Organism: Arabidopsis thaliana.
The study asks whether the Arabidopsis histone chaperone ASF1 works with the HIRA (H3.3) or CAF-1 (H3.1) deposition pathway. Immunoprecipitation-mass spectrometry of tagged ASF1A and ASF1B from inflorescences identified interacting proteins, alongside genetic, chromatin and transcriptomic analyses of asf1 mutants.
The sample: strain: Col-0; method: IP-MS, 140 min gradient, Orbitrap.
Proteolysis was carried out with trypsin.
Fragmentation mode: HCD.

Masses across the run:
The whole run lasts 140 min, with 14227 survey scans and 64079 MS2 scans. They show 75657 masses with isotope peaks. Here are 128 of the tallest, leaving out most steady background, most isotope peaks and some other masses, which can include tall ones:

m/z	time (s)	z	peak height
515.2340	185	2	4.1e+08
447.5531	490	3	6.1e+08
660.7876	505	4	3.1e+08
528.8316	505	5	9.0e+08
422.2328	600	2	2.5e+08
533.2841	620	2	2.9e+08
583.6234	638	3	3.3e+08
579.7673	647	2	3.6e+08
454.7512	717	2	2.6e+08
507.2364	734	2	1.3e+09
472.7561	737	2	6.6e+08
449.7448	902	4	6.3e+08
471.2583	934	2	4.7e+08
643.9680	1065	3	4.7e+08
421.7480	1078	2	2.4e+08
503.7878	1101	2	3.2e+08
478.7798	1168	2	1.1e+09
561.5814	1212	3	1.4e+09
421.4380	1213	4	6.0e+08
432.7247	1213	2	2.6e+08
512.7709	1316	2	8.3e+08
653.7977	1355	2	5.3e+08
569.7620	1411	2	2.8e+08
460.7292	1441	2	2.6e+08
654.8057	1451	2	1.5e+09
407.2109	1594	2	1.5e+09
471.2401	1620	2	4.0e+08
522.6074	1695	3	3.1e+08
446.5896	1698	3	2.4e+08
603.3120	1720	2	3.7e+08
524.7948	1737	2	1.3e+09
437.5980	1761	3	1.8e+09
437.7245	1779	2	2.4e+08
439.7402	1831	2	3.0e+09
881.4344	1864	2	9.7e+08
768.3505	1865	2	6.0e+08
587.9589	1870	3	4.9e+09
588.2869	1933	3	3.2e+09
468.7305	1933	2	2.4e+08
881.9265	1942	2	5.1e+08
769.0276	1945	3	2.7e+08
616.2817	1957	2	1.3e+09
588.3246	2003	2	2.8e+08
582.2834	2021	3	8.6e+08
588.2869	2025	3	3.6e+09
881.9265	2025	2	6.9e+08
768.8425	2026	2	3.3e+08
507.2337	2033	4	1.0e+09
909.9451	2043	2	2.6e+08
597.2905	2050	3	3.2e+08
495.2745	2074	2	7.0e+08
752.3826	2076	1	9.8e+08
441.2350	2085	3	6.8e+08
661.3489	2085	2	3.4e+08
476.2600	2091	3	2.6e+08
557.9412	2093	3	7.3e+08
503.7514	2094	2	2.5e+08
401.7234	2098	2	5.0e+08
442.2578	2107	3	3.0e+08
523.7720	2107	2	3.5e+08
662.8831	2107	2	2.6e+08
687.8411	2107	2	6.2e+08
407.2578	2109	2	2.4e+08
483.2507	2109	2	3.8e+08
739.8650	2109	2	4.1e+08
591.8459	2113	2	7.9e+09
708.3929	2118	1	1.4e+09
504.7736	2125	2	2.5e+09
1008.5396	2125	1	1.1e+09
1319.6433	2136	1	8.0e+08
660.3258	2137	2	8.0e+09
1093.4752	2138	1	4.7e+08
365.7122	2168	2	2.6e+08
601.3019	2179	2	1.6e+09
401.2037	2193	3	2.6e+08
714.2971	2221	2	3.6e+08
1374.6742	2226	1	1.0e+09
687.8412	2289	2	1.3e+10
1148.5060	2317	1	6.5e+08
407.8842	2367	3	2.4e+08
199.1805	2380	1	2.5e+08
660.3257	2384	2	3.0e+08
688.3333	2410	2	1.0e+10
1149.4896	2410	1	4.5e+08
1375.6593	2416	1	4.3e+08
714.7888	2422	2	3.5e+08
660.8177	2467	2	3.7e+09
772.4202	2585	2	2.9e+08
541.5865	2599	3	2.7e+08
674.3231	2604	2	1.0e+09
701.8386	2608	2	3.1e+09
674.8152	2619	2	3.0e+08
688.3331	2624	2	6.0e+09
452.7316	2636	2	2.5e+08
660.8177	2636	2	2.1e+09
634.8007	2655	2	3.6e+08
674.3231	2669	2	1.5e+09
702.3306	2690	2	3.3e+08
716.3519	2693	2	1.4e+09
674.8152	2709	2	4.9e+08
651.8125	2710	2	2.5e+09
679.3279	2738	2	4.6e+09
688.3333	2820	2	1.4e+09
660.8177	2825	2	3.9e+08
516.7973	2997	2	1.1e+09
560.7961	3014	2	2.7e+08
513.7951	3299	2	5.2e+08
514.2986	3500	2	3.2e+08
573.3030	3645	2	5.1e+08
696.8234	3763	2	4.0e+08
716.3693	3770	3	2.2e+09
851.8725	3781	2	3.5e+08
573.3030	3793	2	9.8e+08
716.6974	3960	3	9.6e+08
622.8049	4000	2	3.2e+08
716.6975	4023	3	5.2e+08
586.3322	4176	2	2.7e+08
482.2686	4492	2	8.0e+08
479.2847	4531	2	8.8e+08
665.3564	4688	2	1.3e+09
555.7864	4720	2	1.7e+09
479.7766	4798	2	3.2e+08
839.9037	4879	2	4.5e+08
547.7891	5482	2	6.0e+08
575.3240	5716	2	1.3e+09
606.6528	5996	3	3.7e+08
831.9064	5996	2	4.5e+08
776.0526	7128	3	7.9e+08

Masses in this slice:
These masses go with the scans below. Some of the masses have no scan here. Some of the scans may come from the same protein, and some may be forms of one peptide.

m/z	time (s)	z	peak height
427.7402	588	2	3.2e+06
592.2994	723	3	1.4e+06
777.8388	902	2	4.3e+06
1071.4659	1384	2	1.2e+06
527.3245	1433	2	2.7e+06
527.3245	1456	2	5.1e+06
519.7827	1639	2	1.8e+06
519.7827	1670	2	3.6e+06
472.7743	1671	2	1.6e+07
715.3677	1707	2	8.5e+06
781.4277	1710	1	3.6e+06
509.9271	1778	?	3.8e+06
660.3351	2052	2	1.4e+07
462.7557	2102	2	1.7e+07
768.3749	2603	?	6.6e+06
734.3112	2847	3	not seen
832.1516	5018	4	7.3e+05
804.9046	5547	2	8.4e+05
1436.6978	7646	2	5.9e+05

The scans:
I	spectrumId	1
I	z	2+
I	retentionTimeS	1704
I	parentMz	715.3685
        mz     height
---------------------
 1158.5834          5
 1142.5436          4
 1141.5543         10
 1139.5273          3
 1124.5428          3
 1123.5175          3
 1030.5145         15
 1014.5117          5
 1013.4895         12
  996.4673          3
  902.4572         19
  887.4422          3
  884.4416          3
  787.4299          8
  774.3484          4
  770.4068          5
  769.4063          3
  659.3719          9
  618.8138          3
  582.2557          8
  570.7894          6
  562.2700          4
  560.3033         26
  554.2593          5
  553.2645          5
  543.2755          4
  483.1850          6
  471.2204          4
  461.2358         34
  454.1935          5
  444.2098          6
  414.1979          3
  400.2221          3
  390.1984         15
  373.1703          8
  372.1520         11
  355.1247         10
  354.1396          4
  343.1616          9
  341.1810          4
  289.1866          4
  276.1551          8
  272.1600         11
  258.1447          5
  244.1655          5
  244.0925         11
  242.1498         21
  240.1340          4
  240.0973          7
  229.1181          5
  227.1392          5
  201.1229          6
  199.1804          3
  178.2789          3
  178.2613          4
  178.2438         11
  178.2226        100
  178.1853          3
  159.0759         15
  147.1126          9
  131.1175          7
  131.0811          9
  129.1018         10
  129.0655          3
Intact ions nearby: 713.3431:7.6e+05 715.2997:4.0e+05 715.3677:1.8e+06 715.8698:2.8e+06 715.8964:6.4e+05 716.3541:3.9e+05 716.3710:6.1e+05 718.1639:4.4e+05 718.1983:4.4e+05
Peak labels: y1 147.11; y2 276.16; y3 390.20; y4 461.24; y5 560.30; y6 659.37; y7 787.43; y8 902.46; y9 1030.51; y10 1158.58; b2 159.08; b3 272.16; b4 400.22; y1-H2O 129.10; y2-H2O 258.14; y3-NH3 373.17; y4-NH3 444.21; y5-NH3 543.28; y7-NH3 770.41; y8-H2O 884.44; y9-NH3 1013.49; y10-NH3 1141.55; y10-H2O++ 570.79; a2 131.08; a3 244.17; internal LQ 242.15; internal QD 244.09; internal DQV 343.16; internal QQD 372.15; internal VANE 414.20; internal QDQV 471.22
Peptide call: SALQQDQVVANEK
Confidence in the match: near certain, 99%
From: Sister chromatid cohesion protein PDS5 homolog C (PDS5C, Q8GUP3)

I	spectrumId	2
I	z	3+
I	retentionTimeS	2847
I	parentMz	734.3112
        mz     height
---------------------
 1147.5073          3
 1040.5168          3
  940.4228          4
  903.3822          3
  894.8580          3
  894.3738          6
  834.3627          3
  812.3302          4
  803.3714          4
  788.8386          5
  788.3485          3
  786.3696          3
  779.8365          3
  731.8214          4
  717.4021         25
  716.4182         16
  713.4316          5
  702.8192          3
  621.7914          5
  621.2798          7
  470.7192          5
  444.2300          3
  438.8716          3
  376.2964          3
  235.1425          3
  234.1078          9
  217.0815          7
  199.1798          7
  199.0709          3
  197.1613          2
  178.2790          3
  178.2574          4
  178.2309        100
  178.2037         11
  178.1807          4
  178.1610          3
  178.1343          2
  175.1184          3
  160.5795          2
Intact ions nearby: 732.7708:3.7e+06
Peak labels: y2 234.11; b8 803.37; b9 940.42; b9++ 470.72; b12++ 621.28; b13++ 702.82; b15++ 788.35; y2-NH3 217.08; b15-NH3++ 779.84; b18-NH3++ 894.37
Peptide call: KPGSDNGFHVSDYGNN[+0.9840]GGYTN
Confidence in the match: likely, 70%
Other candidates: KPGSDNGFHVSDYGN[+0.9840]NGGYTN (long shot, 10%); something else (long shot, 20%)
From: Putative extensin (At2g46630, Q9ZNU3)

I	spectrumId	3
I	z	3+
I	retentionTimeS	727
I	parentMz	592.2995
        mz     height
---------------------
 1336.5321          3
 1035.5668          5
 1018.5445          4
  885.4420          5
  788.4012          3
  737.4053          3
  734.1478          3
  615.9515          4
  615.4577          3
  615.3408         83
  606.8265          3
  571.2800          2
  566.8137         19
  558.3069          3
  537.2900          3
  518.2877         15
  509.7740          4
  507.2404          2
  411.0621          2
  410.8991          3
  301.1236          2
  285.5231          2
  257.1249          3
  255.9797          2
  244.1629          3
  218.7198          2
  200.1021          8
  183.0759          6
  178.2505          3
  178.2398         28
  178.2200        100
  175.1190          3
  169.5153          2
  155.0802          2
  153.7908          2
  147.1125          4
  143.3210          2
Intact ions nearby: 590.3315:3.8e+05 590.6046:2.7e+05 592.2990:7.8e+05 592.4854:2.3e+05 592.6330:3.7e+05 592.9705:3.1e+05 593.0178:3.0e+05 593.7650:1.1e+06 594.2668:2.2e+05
Peak labels: y1 175.12; y9 1035.57; y9++ 518.29; y10++ 566.81; y11++ 615.34; y15++ 788.40; b2 200.10; b3 257.12; y9-NH3 1018.54; y9-NH3++ 509.77; y10-NH3++ 558.31; y11-NH3++ 606.83; b2-NH3 183.08
Peptide call: AQGSSDPPPPQPRPTSR
Confidence in the match: very likely, 90%
From: Putative extensin (At2g46630, Q9ZNU3)

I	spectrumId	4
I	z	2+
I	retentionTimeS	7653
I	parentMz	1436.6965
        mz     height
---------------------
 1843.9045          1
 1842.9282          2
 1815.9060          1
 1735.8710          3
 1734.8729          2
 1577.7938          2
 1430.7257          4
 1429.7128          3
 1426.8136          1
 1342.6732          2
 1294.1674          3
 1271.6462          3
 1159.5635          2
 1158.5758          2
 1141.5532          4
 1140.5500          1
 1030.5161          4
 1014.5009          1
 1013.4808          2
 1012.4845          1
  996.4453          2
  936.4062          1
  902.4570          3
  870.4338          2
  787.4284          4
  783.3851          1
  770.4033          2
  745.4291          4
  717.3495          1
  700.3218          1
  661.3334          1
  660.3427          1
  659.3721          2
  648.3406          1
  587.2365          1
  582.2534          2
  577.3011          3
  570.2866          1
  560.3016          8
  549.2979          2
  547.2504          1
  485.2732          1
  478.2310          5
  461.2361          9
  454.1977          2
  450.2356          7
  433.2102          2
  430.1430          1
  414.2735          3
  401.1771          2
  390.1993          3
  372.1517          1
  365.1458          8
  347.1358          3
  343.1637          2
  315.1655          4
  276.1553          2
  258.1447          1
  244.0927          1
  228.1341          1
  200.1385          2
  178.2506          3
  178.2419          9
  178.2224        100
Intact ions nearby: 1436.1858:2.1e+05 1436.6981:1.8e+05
Peak labels: y2 276.16; y3 390.20; y4 461.24; y5 560.30; y6 659.37; y7 787.43; y8 902.46; y9 1030.52; y10 1158.58; y11 1271.65; y12 1342.67; y13 1429.71; y16 1734.87; y18++ 1012.48; b3 365.15; b4 478.23; b5 577.30; b6 648.34; y2-H2O 258.14; y7-NH3 770.40; y9-NH3 1013.48; y10-H2O 1140.55; y10-NH3 1141.55; b3-H2O 347.14; b7-H2O 717.35; a4 450.24; internal SNI 315.17; internal DQV 343.16; internal QQD 372.15; y13 isotope 1430.73; y16 isotope 1735.87
Peptide call: YSNIVASIC[+57.0215]EGTFSALQQDQVVANEK with an M+1 precursor
Confidence in the match: near certain, 99%
From: Sister chromatid cohesion protein PDS5 homolog C (PDS5C, Q8GUP3)

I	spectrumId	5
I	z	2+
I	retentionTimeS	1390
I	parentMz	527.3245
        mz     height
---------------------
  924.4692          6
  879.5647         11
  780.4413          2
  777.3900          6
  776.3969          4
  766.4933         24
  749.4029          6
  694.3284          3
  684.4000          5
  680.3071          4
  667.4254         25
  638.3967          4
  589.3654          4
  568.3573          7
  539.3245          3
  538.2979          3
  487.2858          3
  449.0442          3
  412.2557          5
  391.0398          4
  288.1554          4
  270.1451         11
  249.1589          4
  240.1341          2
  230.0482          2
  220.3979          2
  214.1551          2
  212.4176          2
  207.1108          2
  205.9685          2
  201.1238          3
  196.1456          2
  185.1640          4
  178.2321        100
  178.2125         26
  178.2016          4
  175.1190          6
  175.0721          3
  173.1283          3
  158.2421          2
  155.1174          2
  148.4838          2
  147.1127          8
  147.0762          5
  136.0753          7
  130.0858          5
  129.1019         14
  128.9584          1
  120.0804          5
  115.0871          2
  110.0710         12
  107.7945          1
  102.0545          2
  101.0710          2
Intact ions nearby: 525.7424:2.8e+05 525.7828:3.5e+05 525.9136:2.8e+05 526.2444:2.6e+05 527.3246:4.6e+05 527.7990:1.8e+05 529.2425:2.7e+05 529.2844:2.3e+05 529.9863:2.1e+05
Peak labels: y1 147.11; y4 412.26; y5 568.36; y6 667.43; y7 766.49; b2 175.07; b3 288.16; y1-H2O 129.10; y1-NH3 130.09; y2-NH3 201.12; b3-H2O 270.15; a2 147.08
Peptide call: SSLVVRPPAK
Confidence in the match: near certain, 99%
From: Putative extensin (At2g46630, Q9ZNU3)

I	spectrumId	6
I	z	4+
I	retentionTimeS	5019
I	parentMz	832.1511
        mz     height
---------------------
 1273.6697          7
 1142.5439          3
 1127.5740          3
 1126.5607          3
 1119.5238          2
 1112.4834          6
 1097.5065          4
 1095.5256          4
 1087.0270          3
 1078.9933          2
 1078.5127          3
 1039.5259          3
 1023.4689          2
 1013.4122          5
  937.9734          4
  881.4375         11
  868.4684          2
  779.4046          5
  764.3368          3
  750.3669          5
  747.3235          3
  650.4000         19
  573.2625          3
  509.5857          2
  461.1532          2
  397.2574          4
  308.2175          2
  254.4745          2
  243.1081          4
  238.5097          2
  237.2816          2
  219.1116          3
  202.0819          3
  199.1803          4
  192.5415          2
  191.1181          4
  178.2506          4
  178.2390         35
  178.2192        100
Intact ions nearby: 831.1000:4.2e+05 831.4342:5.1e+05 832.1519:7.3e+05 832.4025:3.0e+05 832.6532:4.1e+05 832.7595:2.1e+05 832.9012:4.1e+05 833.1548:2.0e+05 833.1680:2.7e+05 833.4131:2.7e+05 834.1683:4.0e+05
Peak labels: y3 397.26; y6 650.40; y9 1039.53; y10 1126.56; y14++ 750.37; y16++ 881.44; y17++ 937.97; y20++ 1095.53; b2 219.11; b7 764.34; y20-NH3++ 1087.03; b7-NH3 747.32; a2 191.12; y10 isotope 1127.57
Peptide call: AFMNSNVQMINNSIVYNSTASHHDPGVHLK
Confidence in the match: very likely, 90%
From: Putative extensin (At2g46630, Q9ZNU3)

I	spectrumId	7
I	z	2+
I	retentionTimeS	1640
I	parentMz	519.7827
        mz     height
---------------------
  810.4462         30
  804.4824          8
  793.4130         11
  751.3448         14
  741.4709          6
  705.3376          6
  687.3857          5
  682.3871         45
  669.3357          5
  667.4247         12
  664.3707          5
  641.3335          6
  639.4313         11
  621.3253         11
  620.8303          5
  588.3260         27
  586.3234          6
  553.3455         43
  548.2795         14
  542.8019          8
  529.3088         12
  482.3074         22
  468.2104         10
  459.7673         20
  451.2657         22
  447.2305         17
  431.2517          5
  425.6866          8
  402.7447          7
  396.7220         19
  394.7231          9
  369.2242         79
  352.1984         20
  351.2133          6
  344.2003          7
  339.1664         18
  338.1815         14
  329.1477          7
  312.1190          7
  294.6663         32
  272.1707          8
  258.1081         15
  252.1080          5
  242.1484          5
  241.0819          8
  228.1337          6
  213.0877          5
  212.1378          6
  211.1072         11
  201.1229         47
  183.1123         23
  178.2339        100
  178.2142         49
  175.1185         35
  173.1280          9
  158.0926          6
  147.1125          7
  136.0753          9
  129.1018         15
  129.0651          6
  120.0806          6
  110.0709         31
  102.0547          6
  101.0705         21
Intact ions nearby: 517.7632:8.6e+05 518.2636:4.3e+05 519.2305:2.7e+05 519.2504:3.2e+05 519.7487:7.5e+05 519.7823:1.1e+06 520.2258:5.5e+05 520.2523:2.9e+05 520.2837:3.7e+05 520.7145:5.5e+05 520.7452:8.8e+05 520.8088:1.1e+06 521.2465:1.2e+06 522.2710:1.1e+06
Peak labels: y1 175.12; y2 272.17; y3 369.22; y4 482.31; y5 553.35; y6 682.39; y7 810.45; y1-NH3 158.09; y3-H2O 351.21; y3-NH3 352.20; y6-H2O 664.37; y7-NH3 793.41; y7-H2O++ 396.72; b2-H2O 211.11; b3-H2O 339.17; b4-H2O 468.21; a1 102.05; a2 201.12; internal QEA 329.15; imm(Q) 101.07
Peptide call: EVQEALPPR
Confidence in the match: near certain, 99%
From: Putative extensin (At2g46630, Q9ZNU3)

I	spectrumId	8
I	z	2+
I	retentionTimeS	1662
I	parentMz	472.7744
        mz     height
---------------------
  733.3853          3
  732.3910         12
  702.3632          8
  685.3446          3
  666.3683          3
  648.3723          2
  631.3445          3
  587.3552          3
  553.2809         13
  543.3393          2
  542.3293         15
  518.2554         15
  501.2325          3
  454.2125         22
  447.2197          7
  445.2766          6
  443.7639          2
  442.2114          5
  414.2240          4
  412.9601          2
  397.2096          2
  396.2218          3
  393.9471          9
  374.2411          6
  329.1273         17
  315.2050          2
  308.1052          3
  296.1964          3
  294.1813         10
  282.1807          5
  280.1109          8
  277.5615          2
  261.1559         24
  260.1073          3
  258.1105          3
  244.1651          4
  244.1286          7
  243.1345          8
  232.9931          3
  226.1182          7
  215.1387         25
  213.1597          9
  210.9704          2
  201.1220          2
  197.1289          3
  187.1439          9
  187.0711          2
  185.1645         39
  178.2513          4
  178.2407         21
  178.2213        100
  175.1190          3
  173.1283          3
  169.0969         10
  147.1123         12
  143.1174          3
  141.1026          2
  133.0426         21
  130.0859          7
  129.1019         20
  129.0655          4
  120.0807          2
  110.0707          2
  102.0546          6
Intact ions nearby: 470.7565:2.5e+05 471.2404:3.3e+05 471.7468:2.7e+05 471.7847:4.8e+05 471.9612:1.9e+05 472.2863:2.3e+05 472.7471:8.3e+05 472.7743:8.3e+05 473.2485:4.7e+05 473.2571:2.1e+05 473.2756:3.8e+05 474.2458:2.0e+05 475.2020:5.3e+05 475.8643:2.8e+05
Peak labels: y1 147.11; y2 261.16; y4 447.22; y5 518.26; y6 631.34; y7 732.39; b2 213.16; y1-H2O 129.10; y1-NH3 130.09; y2-NH3 244.13; y5-NH3 501.23; b3-H2O 296.20; a2 185.16; internal AGE 258.11; imm(E) 102.05
Peptide call: VITIAGENK
Confidence in the match: near certain, 99%
From: Putative extensin (At2g46630, Q9ZNU3)
Likely co-fragmented peptide: LEC[+57.0215]PAINK [z=2] - b2 243.13; y3 374.24; y4 445.28; y5 542.33; y6 702.36

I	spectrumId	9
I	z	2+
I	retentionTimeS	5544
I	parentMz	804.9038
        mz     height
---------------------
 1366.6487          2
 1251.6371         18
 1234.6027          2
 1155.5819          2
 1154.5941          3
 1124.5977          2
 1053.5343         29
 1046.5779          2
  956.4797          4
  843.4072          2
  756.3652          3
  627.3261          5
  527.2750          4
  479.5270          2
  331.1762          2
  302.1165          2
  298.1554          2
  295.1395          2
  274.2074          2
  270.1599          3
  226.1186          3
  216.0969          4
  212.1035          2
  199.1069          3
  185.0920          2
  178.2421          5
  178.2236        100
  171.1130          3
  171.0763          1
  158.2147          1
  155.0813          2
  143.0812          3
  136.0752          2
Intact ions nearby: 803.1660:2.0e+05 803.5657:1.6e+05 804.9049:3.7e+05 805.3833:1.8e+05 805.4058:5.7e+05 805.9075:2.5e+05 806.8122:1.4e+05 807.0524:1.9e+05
Peak labels: y5 627.33; y6 756.37; y8 956.48; y9 1053.53; y9++ 527.28; y10 1154.59; y11 1251.64; b2 143.08; y11-NH3 1234.60; b3-H2O 226.12
Peptide call: AATNPTPSIESFAFR
Confidence in the match: near certain, 99%
From: Protein CHROMATIN REMODELING 19 (ETL1, Q9ZUL5)

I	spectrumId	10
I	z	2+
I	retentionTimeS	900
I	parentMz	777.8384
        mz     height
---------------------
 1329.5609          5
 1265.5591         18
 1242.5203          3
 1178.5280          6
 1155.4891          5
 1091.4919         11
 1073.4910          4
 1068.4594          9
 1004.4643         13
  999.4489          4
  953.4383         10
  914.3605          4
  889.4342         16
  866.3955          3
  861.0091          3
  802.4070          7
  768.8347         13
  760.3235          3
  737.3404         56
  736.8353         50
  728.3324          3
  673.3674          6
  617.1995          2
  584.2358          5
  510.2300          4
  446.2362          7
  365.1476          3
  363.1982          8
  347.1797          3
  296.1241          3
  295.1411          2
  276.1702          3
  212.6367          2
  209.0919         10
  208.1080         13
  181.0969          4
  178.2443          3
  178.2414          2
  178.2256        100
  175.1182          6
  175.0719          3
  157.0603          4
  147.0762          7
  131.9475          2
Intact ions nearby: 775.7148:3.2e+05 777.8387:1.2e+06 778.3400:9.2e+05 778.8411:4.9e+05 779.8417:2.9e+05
Peak labels: y1 175.12; y2 276.17; y3 363.20; y4 510.23; y7 866.40; y8 953.44; y9 1068.46; y10 1155.49; y11 1242.52; y12 1329.56; y4-CH4SO 446.24; y7-CH4SO 802.41; y8-CH4SO 889.43; y9-CH4SO 1004.46; y10-CH4SO 1091.49; y11-CH4SO 1178.53; y12-CH4SO 1265.56; b2-H2O 208.11; b2-NH3 209.09; b3-H2O 295.14; b3-NH3 296.12; b6-H2O 584.24; b9-H2O 914.36; precursor-H2O++ 768.83
Peptide call: QPSSSDSENIM[+15.9949]STR
Confidence in the match: near certain, 99%
From: Putative extensin (At2g46630, Q9ZNU3)

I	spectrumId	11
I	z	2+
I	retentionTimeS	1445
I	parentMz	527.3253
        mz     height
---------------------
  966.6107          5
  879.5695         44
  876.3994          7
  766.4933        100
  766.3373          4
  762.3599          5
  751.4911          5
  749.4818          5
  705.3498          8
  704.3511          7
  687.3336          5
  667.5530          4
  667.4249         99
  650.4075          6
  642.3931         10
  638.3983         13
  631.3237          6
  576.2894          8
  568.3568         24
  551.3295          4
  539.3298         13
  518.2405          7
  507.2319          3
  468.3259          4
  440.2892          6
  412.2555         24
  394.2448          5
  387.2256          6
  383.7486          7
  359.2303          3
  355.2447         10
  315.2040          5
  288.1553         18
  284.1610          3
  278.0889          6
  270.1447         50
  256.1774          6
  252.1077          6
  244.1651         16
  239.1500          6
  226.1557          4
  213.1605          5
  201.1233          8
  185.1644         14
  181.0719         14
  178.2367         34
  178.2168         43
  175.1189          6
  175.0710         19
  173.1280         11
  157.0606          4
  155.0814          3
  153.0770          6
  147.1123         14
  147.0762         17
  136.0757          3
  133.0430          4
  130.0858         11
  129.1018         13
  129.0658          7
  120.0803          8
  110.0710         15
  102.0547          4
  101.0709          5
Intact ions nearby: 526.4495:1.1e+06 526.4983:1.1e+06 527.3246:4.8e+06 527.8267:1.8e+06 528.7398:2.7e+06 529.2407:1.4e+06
The same precursor as scan 5. Shared peaks include that scan's b2, b3, y1, y4, y5, y6 and y7.
Peak labels: y1 147.11; y3 315.20; y4 412.26; y5 568.36; y6 667.42; y7 766.49; y7++ 383.75; y8 879.57; y8++ 440.29; y9 966.61; b2 175.07; b3 288.16; b4 387.23; b6 642.39; y1-H2O 129.10; y1-NH3 130.09; y2-NH3 201.12; y4-H2O 394.24; y5-NH3 551.33; b2-H2O 157.06; b3-H2O 270.14; a2 147.08; a4 359.23; internal LV-CO 185.16; internal LV 213.16; internal VR 256.18; internal VVR 355.24; internal LVVR 468.33
Peptide call: SSLVVRPPAK
Confidence in the match: near certain, 99%
From: Putative extensin (At2g46630, Q9ZNU3)

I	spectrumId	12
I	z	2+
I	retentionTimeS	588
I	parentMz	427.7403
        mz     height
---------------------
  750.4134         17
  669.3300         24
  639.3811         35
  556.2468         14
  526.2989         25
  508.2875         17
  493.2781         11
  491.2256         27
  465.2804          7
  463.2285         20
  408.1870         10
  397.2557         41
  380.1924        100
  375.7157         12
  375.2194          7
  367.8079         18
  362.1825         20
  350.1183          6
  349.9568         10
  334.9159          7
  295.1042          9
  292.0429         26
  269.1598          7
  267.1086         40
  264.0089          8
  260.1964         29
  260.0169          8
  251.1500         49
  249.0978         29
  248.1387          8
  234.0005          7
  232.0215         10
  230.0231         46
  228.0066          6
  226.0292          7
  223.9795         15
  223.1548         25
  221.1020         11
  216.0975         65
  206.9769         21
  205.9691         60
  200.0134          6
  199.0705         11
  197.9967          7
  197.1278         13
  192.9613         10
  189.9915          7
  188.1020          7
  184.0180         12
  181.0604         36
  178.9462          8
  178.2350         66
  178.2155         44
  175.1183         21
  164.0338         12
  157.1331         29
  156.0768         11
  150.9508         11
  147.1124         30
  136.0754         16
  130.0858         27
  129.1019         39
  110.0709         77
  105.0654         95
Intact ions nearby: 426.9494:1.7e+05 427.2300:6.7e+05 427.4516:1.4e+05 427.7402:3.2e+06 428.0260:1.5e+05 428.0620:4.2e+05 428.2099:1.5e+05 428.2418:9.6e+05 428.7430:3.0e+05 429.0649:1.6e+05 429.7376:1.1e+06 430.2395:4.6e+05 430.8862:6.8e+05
Peak labels: y1 147.11; y2 260.20; y3 397.26; y4 526.30; y5 639.38; b2 216.10; y1-H2O 129.10; y1-NH3 130.09; y4-H2O 508.29; y6-NH3 750.41; y6-H2O++ 375.22; b2-NH3 199.07; a2 188.10; internal LEH-H2O 362.18; internal LEH 380.19; internal LEHL 493.28; imm(H) 110.07
Peptide call: SQLEHLK
Confidence in the match: very likely, 90%
From: Mitotic spindle checkpoint protein MAD1 (MAD1, Q9LTY1)

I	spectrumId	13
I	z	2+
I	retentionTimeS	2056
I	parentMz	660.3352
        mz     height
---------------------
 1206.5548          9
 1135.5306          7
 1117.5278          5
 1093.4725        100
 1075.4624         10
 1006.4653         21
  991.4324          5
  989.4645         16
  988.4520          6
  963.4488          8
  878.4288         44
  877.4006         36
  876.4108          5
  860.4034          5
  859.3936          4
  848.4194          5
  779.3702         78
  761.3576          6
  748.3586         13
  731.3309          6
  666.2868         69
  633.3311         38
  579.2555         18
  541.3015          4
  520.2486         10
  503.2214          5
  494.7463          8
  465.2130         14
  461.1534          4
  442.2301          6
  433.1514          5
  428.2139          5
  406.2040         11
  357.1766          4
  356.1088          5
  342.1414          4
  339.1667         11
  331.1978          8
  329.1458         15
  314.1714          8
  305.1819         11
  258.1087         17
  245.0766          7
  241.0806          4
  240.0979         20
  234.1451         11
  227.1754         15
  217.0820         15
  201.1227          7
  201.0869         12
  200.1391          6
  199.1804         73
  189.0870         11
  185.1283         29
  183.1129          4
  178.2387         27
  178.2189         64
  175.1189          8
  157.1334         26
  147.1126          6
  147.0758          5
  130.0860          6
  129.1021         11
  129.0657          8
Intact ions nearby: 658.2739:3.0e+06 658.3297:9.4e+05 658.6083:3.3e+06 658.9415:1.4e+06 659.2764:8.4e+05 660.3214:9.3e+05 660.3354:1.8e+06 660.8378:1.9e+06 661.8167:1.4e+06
Peak labels: y1 147.11; y2 234.15; y3 305.18; y4 465.21; y5 579.26; y6 666.29; y7 779.37; y10 1135.53; b2 185.13; b3 314.17; b4 442.23; b5 541.30; y1-H2O 129.10; y1-NH3 130.09; y7-H2O 761.36; y9-NH3 989.46; y9-H2O++ 494.75; y10-H2O 1117.53; a2 157.13; internal AEQ 329.15; internal EQV-H2O 339.17; internal EQV 357.18; internal AEQV 428.21; internal SNC[+57.0215]A 433.15
Peptide call: LAEQVLSNC[+57.0215]ASK
Confidence in the match: near certain, 99%
From: Sister chromatid cohesion protein PDS5 homolog C (PDS5C, Q8GUP3)

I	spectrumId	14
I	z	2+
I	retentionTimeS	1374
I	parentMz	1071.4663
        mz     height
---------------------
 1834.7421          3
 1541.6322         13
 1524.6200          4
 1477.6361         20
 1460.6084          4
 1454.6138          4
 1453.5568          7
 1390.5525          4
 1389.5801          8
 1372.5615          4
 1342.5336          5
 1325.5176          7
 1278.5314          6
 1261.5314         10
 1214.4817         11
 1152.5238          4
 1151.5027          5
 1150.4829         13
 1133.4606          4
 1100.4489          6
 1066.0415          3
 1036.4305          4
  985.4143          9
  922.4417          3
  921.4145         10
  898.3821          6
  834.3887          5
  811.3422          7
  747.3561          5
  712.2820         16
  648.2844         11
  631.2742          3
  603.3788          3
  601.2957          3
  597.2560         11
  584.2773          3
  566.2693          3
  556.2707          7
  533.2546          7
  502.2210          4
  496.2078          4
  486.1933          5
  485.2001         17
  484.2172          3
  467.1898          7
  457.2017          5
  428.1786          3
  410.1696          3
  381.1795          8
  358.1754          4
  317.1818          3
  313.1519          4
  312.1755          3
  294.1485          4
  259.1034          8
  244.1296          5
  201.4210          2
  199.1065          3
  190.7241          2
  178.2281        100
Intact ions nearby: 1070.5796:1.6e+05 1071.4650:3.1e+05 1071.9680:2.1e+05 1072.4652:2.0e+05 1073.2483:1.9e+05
Peak labels: y2 294.15; y3 381.18; y4 496.21; y5 597.26; y6 712.28; y7 811.34; y8 898.38; y9 985.41; y10 1100.45; y11 1214.48; y12 1342.53; y14 1541.63; b3 244.13; b6 502.22; b7 601.30; y3-CH4SO 317.18; y5-CH4SO 533.25; y6-CH4SO 648.28; y7-CH4SO 747.36; y8-CH4SO 834.39; y9-CH4SO 921.41; y11-CH4SO 1150.48; y12-NH3 1325.52; y13-NH3 1453.56; y14-CH4SO 1477.64; y14-NH3 1524.62; b4-H2O 313.15; b5-NH3 428.18; b6-H2O 484.22; b6-NH3 485.20; internal SNG 259.10; internal QQND 486.19
Peptide call: SGVSNGVAQQNDSSVDTDSM[+15.9949]K
Confidence in the match: near certain, 99%
From: Sister chromatid cohesion protein PDS5 homolog C (PDS5C, Q8GUP3)

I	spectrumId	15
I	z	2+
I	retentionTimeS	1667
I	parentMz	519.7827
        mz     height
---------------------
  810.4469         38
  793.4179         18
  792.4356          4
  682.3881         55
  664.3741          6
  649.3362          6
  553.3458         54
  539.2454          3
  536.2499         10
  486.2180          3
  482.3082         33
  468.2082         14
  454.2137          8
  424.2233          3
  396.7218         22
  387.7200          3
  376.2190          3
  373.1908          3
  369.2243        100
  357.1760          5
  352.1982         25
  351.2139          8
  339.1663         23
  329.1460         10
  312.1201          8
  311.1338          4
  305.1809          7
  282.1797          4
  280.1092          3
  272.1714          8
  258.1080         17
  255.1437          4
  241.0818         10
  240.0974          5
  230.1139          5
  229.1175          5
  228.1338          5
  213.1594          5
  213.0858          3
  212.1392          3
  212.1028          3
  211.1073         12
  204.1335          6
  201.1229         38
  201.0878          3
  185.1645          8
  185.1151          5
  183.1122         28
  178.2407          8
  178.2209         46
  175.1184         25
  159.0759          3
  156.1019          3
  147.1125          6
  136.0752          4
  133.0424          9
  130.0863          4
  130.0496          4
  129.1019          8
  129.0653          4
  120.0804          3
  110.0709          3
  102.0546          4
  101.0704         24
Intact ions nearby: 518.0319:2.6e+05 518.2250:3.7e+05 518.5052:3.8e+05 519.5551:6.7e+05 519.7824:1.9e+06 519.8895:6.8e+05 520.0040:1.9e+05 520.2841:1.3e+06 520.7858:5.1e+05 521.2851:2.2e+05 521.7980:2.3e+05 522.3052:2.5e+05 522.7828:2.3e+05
Same precursor as scan 7 and at about the same time. Recurring here: scan 7's y1, y2, y3, y4, y5, y6 and y7.
Peak labels: y1 175.12; y2 272.17; y3 369.22; y4 482.31; y5 553.35; y6 682.39; y7 810.45; b2 229.12; b3 357.18; b4 486.22; y2-NH3 255.14; y3-H2O 351.21; y3-NH3 352.20; y6-H2O 664.37; y7-H2O 792.44; y7-NH3 793.42; y7-H2O++ 396.72; b2-H2O 211.11; b3-H2O 339.17; b4-H2O 468.21; b5-H2O 539.25; a1 102.05; a2 201.12; internal EA 201.09; internal VQ 228.13; internal QE-CO 230.11; internal QE-H2O 240.10; internal QE 258.11; internal ALP 282.18; internal QEA-H2O 311.13; internal QEA 329.15; imm(Q) 101.07
Peptide call: EVQEALPPR
Confidence in the match: near certain, 99%
From: Putative extensin (At2g46630, Q9ZNU3)

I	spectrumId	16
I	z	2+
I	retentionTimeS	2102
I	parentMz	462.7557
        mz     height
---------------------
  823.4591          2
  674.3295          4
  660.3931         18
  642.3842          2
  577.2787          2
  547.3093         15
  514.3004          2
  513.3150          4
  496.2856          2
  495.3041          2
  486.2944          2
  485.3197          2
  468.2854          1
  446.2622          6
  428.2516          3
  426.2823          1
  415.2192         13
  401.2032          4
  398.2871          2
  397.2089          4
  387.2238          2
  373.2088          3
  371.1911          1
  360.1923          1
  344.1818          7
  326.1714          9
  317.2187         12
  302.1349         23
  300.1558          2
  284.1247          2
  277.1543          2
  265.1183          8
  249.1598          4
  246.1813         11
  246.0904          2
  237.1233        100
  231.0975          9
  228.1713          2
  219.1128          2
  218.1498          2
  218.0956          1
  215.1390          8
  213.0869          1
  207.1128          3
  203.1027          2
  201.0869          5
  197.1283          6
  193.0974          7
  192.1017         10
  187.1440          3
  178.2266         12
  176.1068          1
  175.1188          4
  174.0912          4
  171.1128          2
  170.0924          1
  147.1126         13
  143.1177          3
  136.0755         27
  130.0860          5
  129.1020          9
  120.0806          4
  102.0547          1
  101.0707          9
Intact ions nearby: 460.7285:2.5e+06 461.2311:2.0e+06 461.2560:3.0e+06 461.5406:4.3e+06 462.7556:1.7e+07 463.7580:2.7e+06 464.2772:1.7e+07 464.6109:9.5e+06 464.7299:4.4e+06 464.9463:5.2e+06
Peak labels: y1 147.11; y2 246.18; y3 317.22; y4 446.26; y5 547.31; y6 660.39; y7 823.46; b2 265.12; y1-H2O 129.10; y1-NH3 130.09; y2-H2O 228.17; y4-H2O 428.25; y6-H2O 642.38; b3-H2O 360.19; a2 237.12; internal AV-CO 143.12; internal AV 171.11; internal LT-CO 187.14; internal LT-H2O 197.13; internal EA 201.09; internal TE-CO 203.10; internal TE-H2O 213.09; internal LT 215.14; internal TE 231.10; internal YL-CO 249.16; internal YL 277.15; internal TEA-H2O 284.12; internal EAV 300.16; internal TEA 302.13; internal LTE-H2O 326.17; internal LTE 344.18; internal TEAV 401.20; internal LTEA 415.22; imm(E) 102.05; imm(Y) 136.08
Peptide call: TYLTEAVK
Confidence in the match: near certain, 99%
From: Sister chromatid cohesion protein PDS5 homolog C (PDS5C, Q8GUP3)

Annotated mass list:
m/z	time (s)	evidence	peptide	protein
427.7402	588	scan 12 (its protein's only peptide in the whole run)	SQLEHLK	MAD1 (rests on one peptide)
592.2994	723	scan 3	AQGSSDPPPPQPRPTSR	Putative extensin (Q9ZNU3)
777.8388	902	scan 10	QPSSSDSENIM[+15.9949]STR	Putative extensin (Q9ZNU3)
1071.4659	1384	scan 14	SGVSNGVAQQNDSSVDTDSM[+15.9949]K	PDS5C
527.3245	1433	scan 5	SSLVVRPPAK	Putative extensin (Q9ZNU3)
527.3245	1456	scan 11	SSLVVRPPAK	Putative extensin (Q9ZNU3)
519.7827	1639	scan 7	EVQEALPPR	Putative extensin (Q9ZNU3)
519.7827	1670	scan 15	EVQEALPPR	Putative extensin (Q9ZNU3)
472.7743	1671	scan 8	VITIAGENK	Putative extensin (Q9ZNU3)
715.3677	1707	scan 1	SALQQDQVVANEK	PDS5C
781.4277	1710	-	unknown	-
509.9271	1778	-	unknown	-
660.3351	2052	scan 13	LAEQVLSNC[+57.0215]ASK	PDS5C
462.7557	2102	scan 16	TYLTEAVK	PDS5C
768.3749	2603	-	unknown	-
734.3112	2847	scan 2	KPGSDNGFHVSDYGNN[+0.9840]GGYTN (uncertain)	Putative extensin (Q9ZNU3)
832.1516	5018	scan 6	AFMNSNVQMINNSIVYNSTASHHDPGVHLK	Putative extensin (Q9ZNU3)
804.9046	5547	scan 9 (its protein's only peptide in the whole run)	AATNPTPSIESFAFR	ETL1 (rests on one peptide)
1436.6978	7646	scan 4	YSNIVASIC[+57.0215]EGTFSALQQDQVVANEK with an M+1 precursor	PDS5C

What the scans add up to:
- Scans 1, 4, 13, 14 and 16: 5 peptides of Sister chromatid cohesion protein PDS5 homolog C (PDS5C, Q8GUP3). These scans cover residues 213-224, 227-234, 243-268 and 303-323 of its 873 residues.
- Scans 2, 3, 5, 6, 7, 8, 10, 11 and 15: 7 peptides of Putative extensin (At2g46630, Q9ZNU3). These scans cover residues 18-44, 129-137, 250-272, 341-370 and 374-394 of its 394 residues.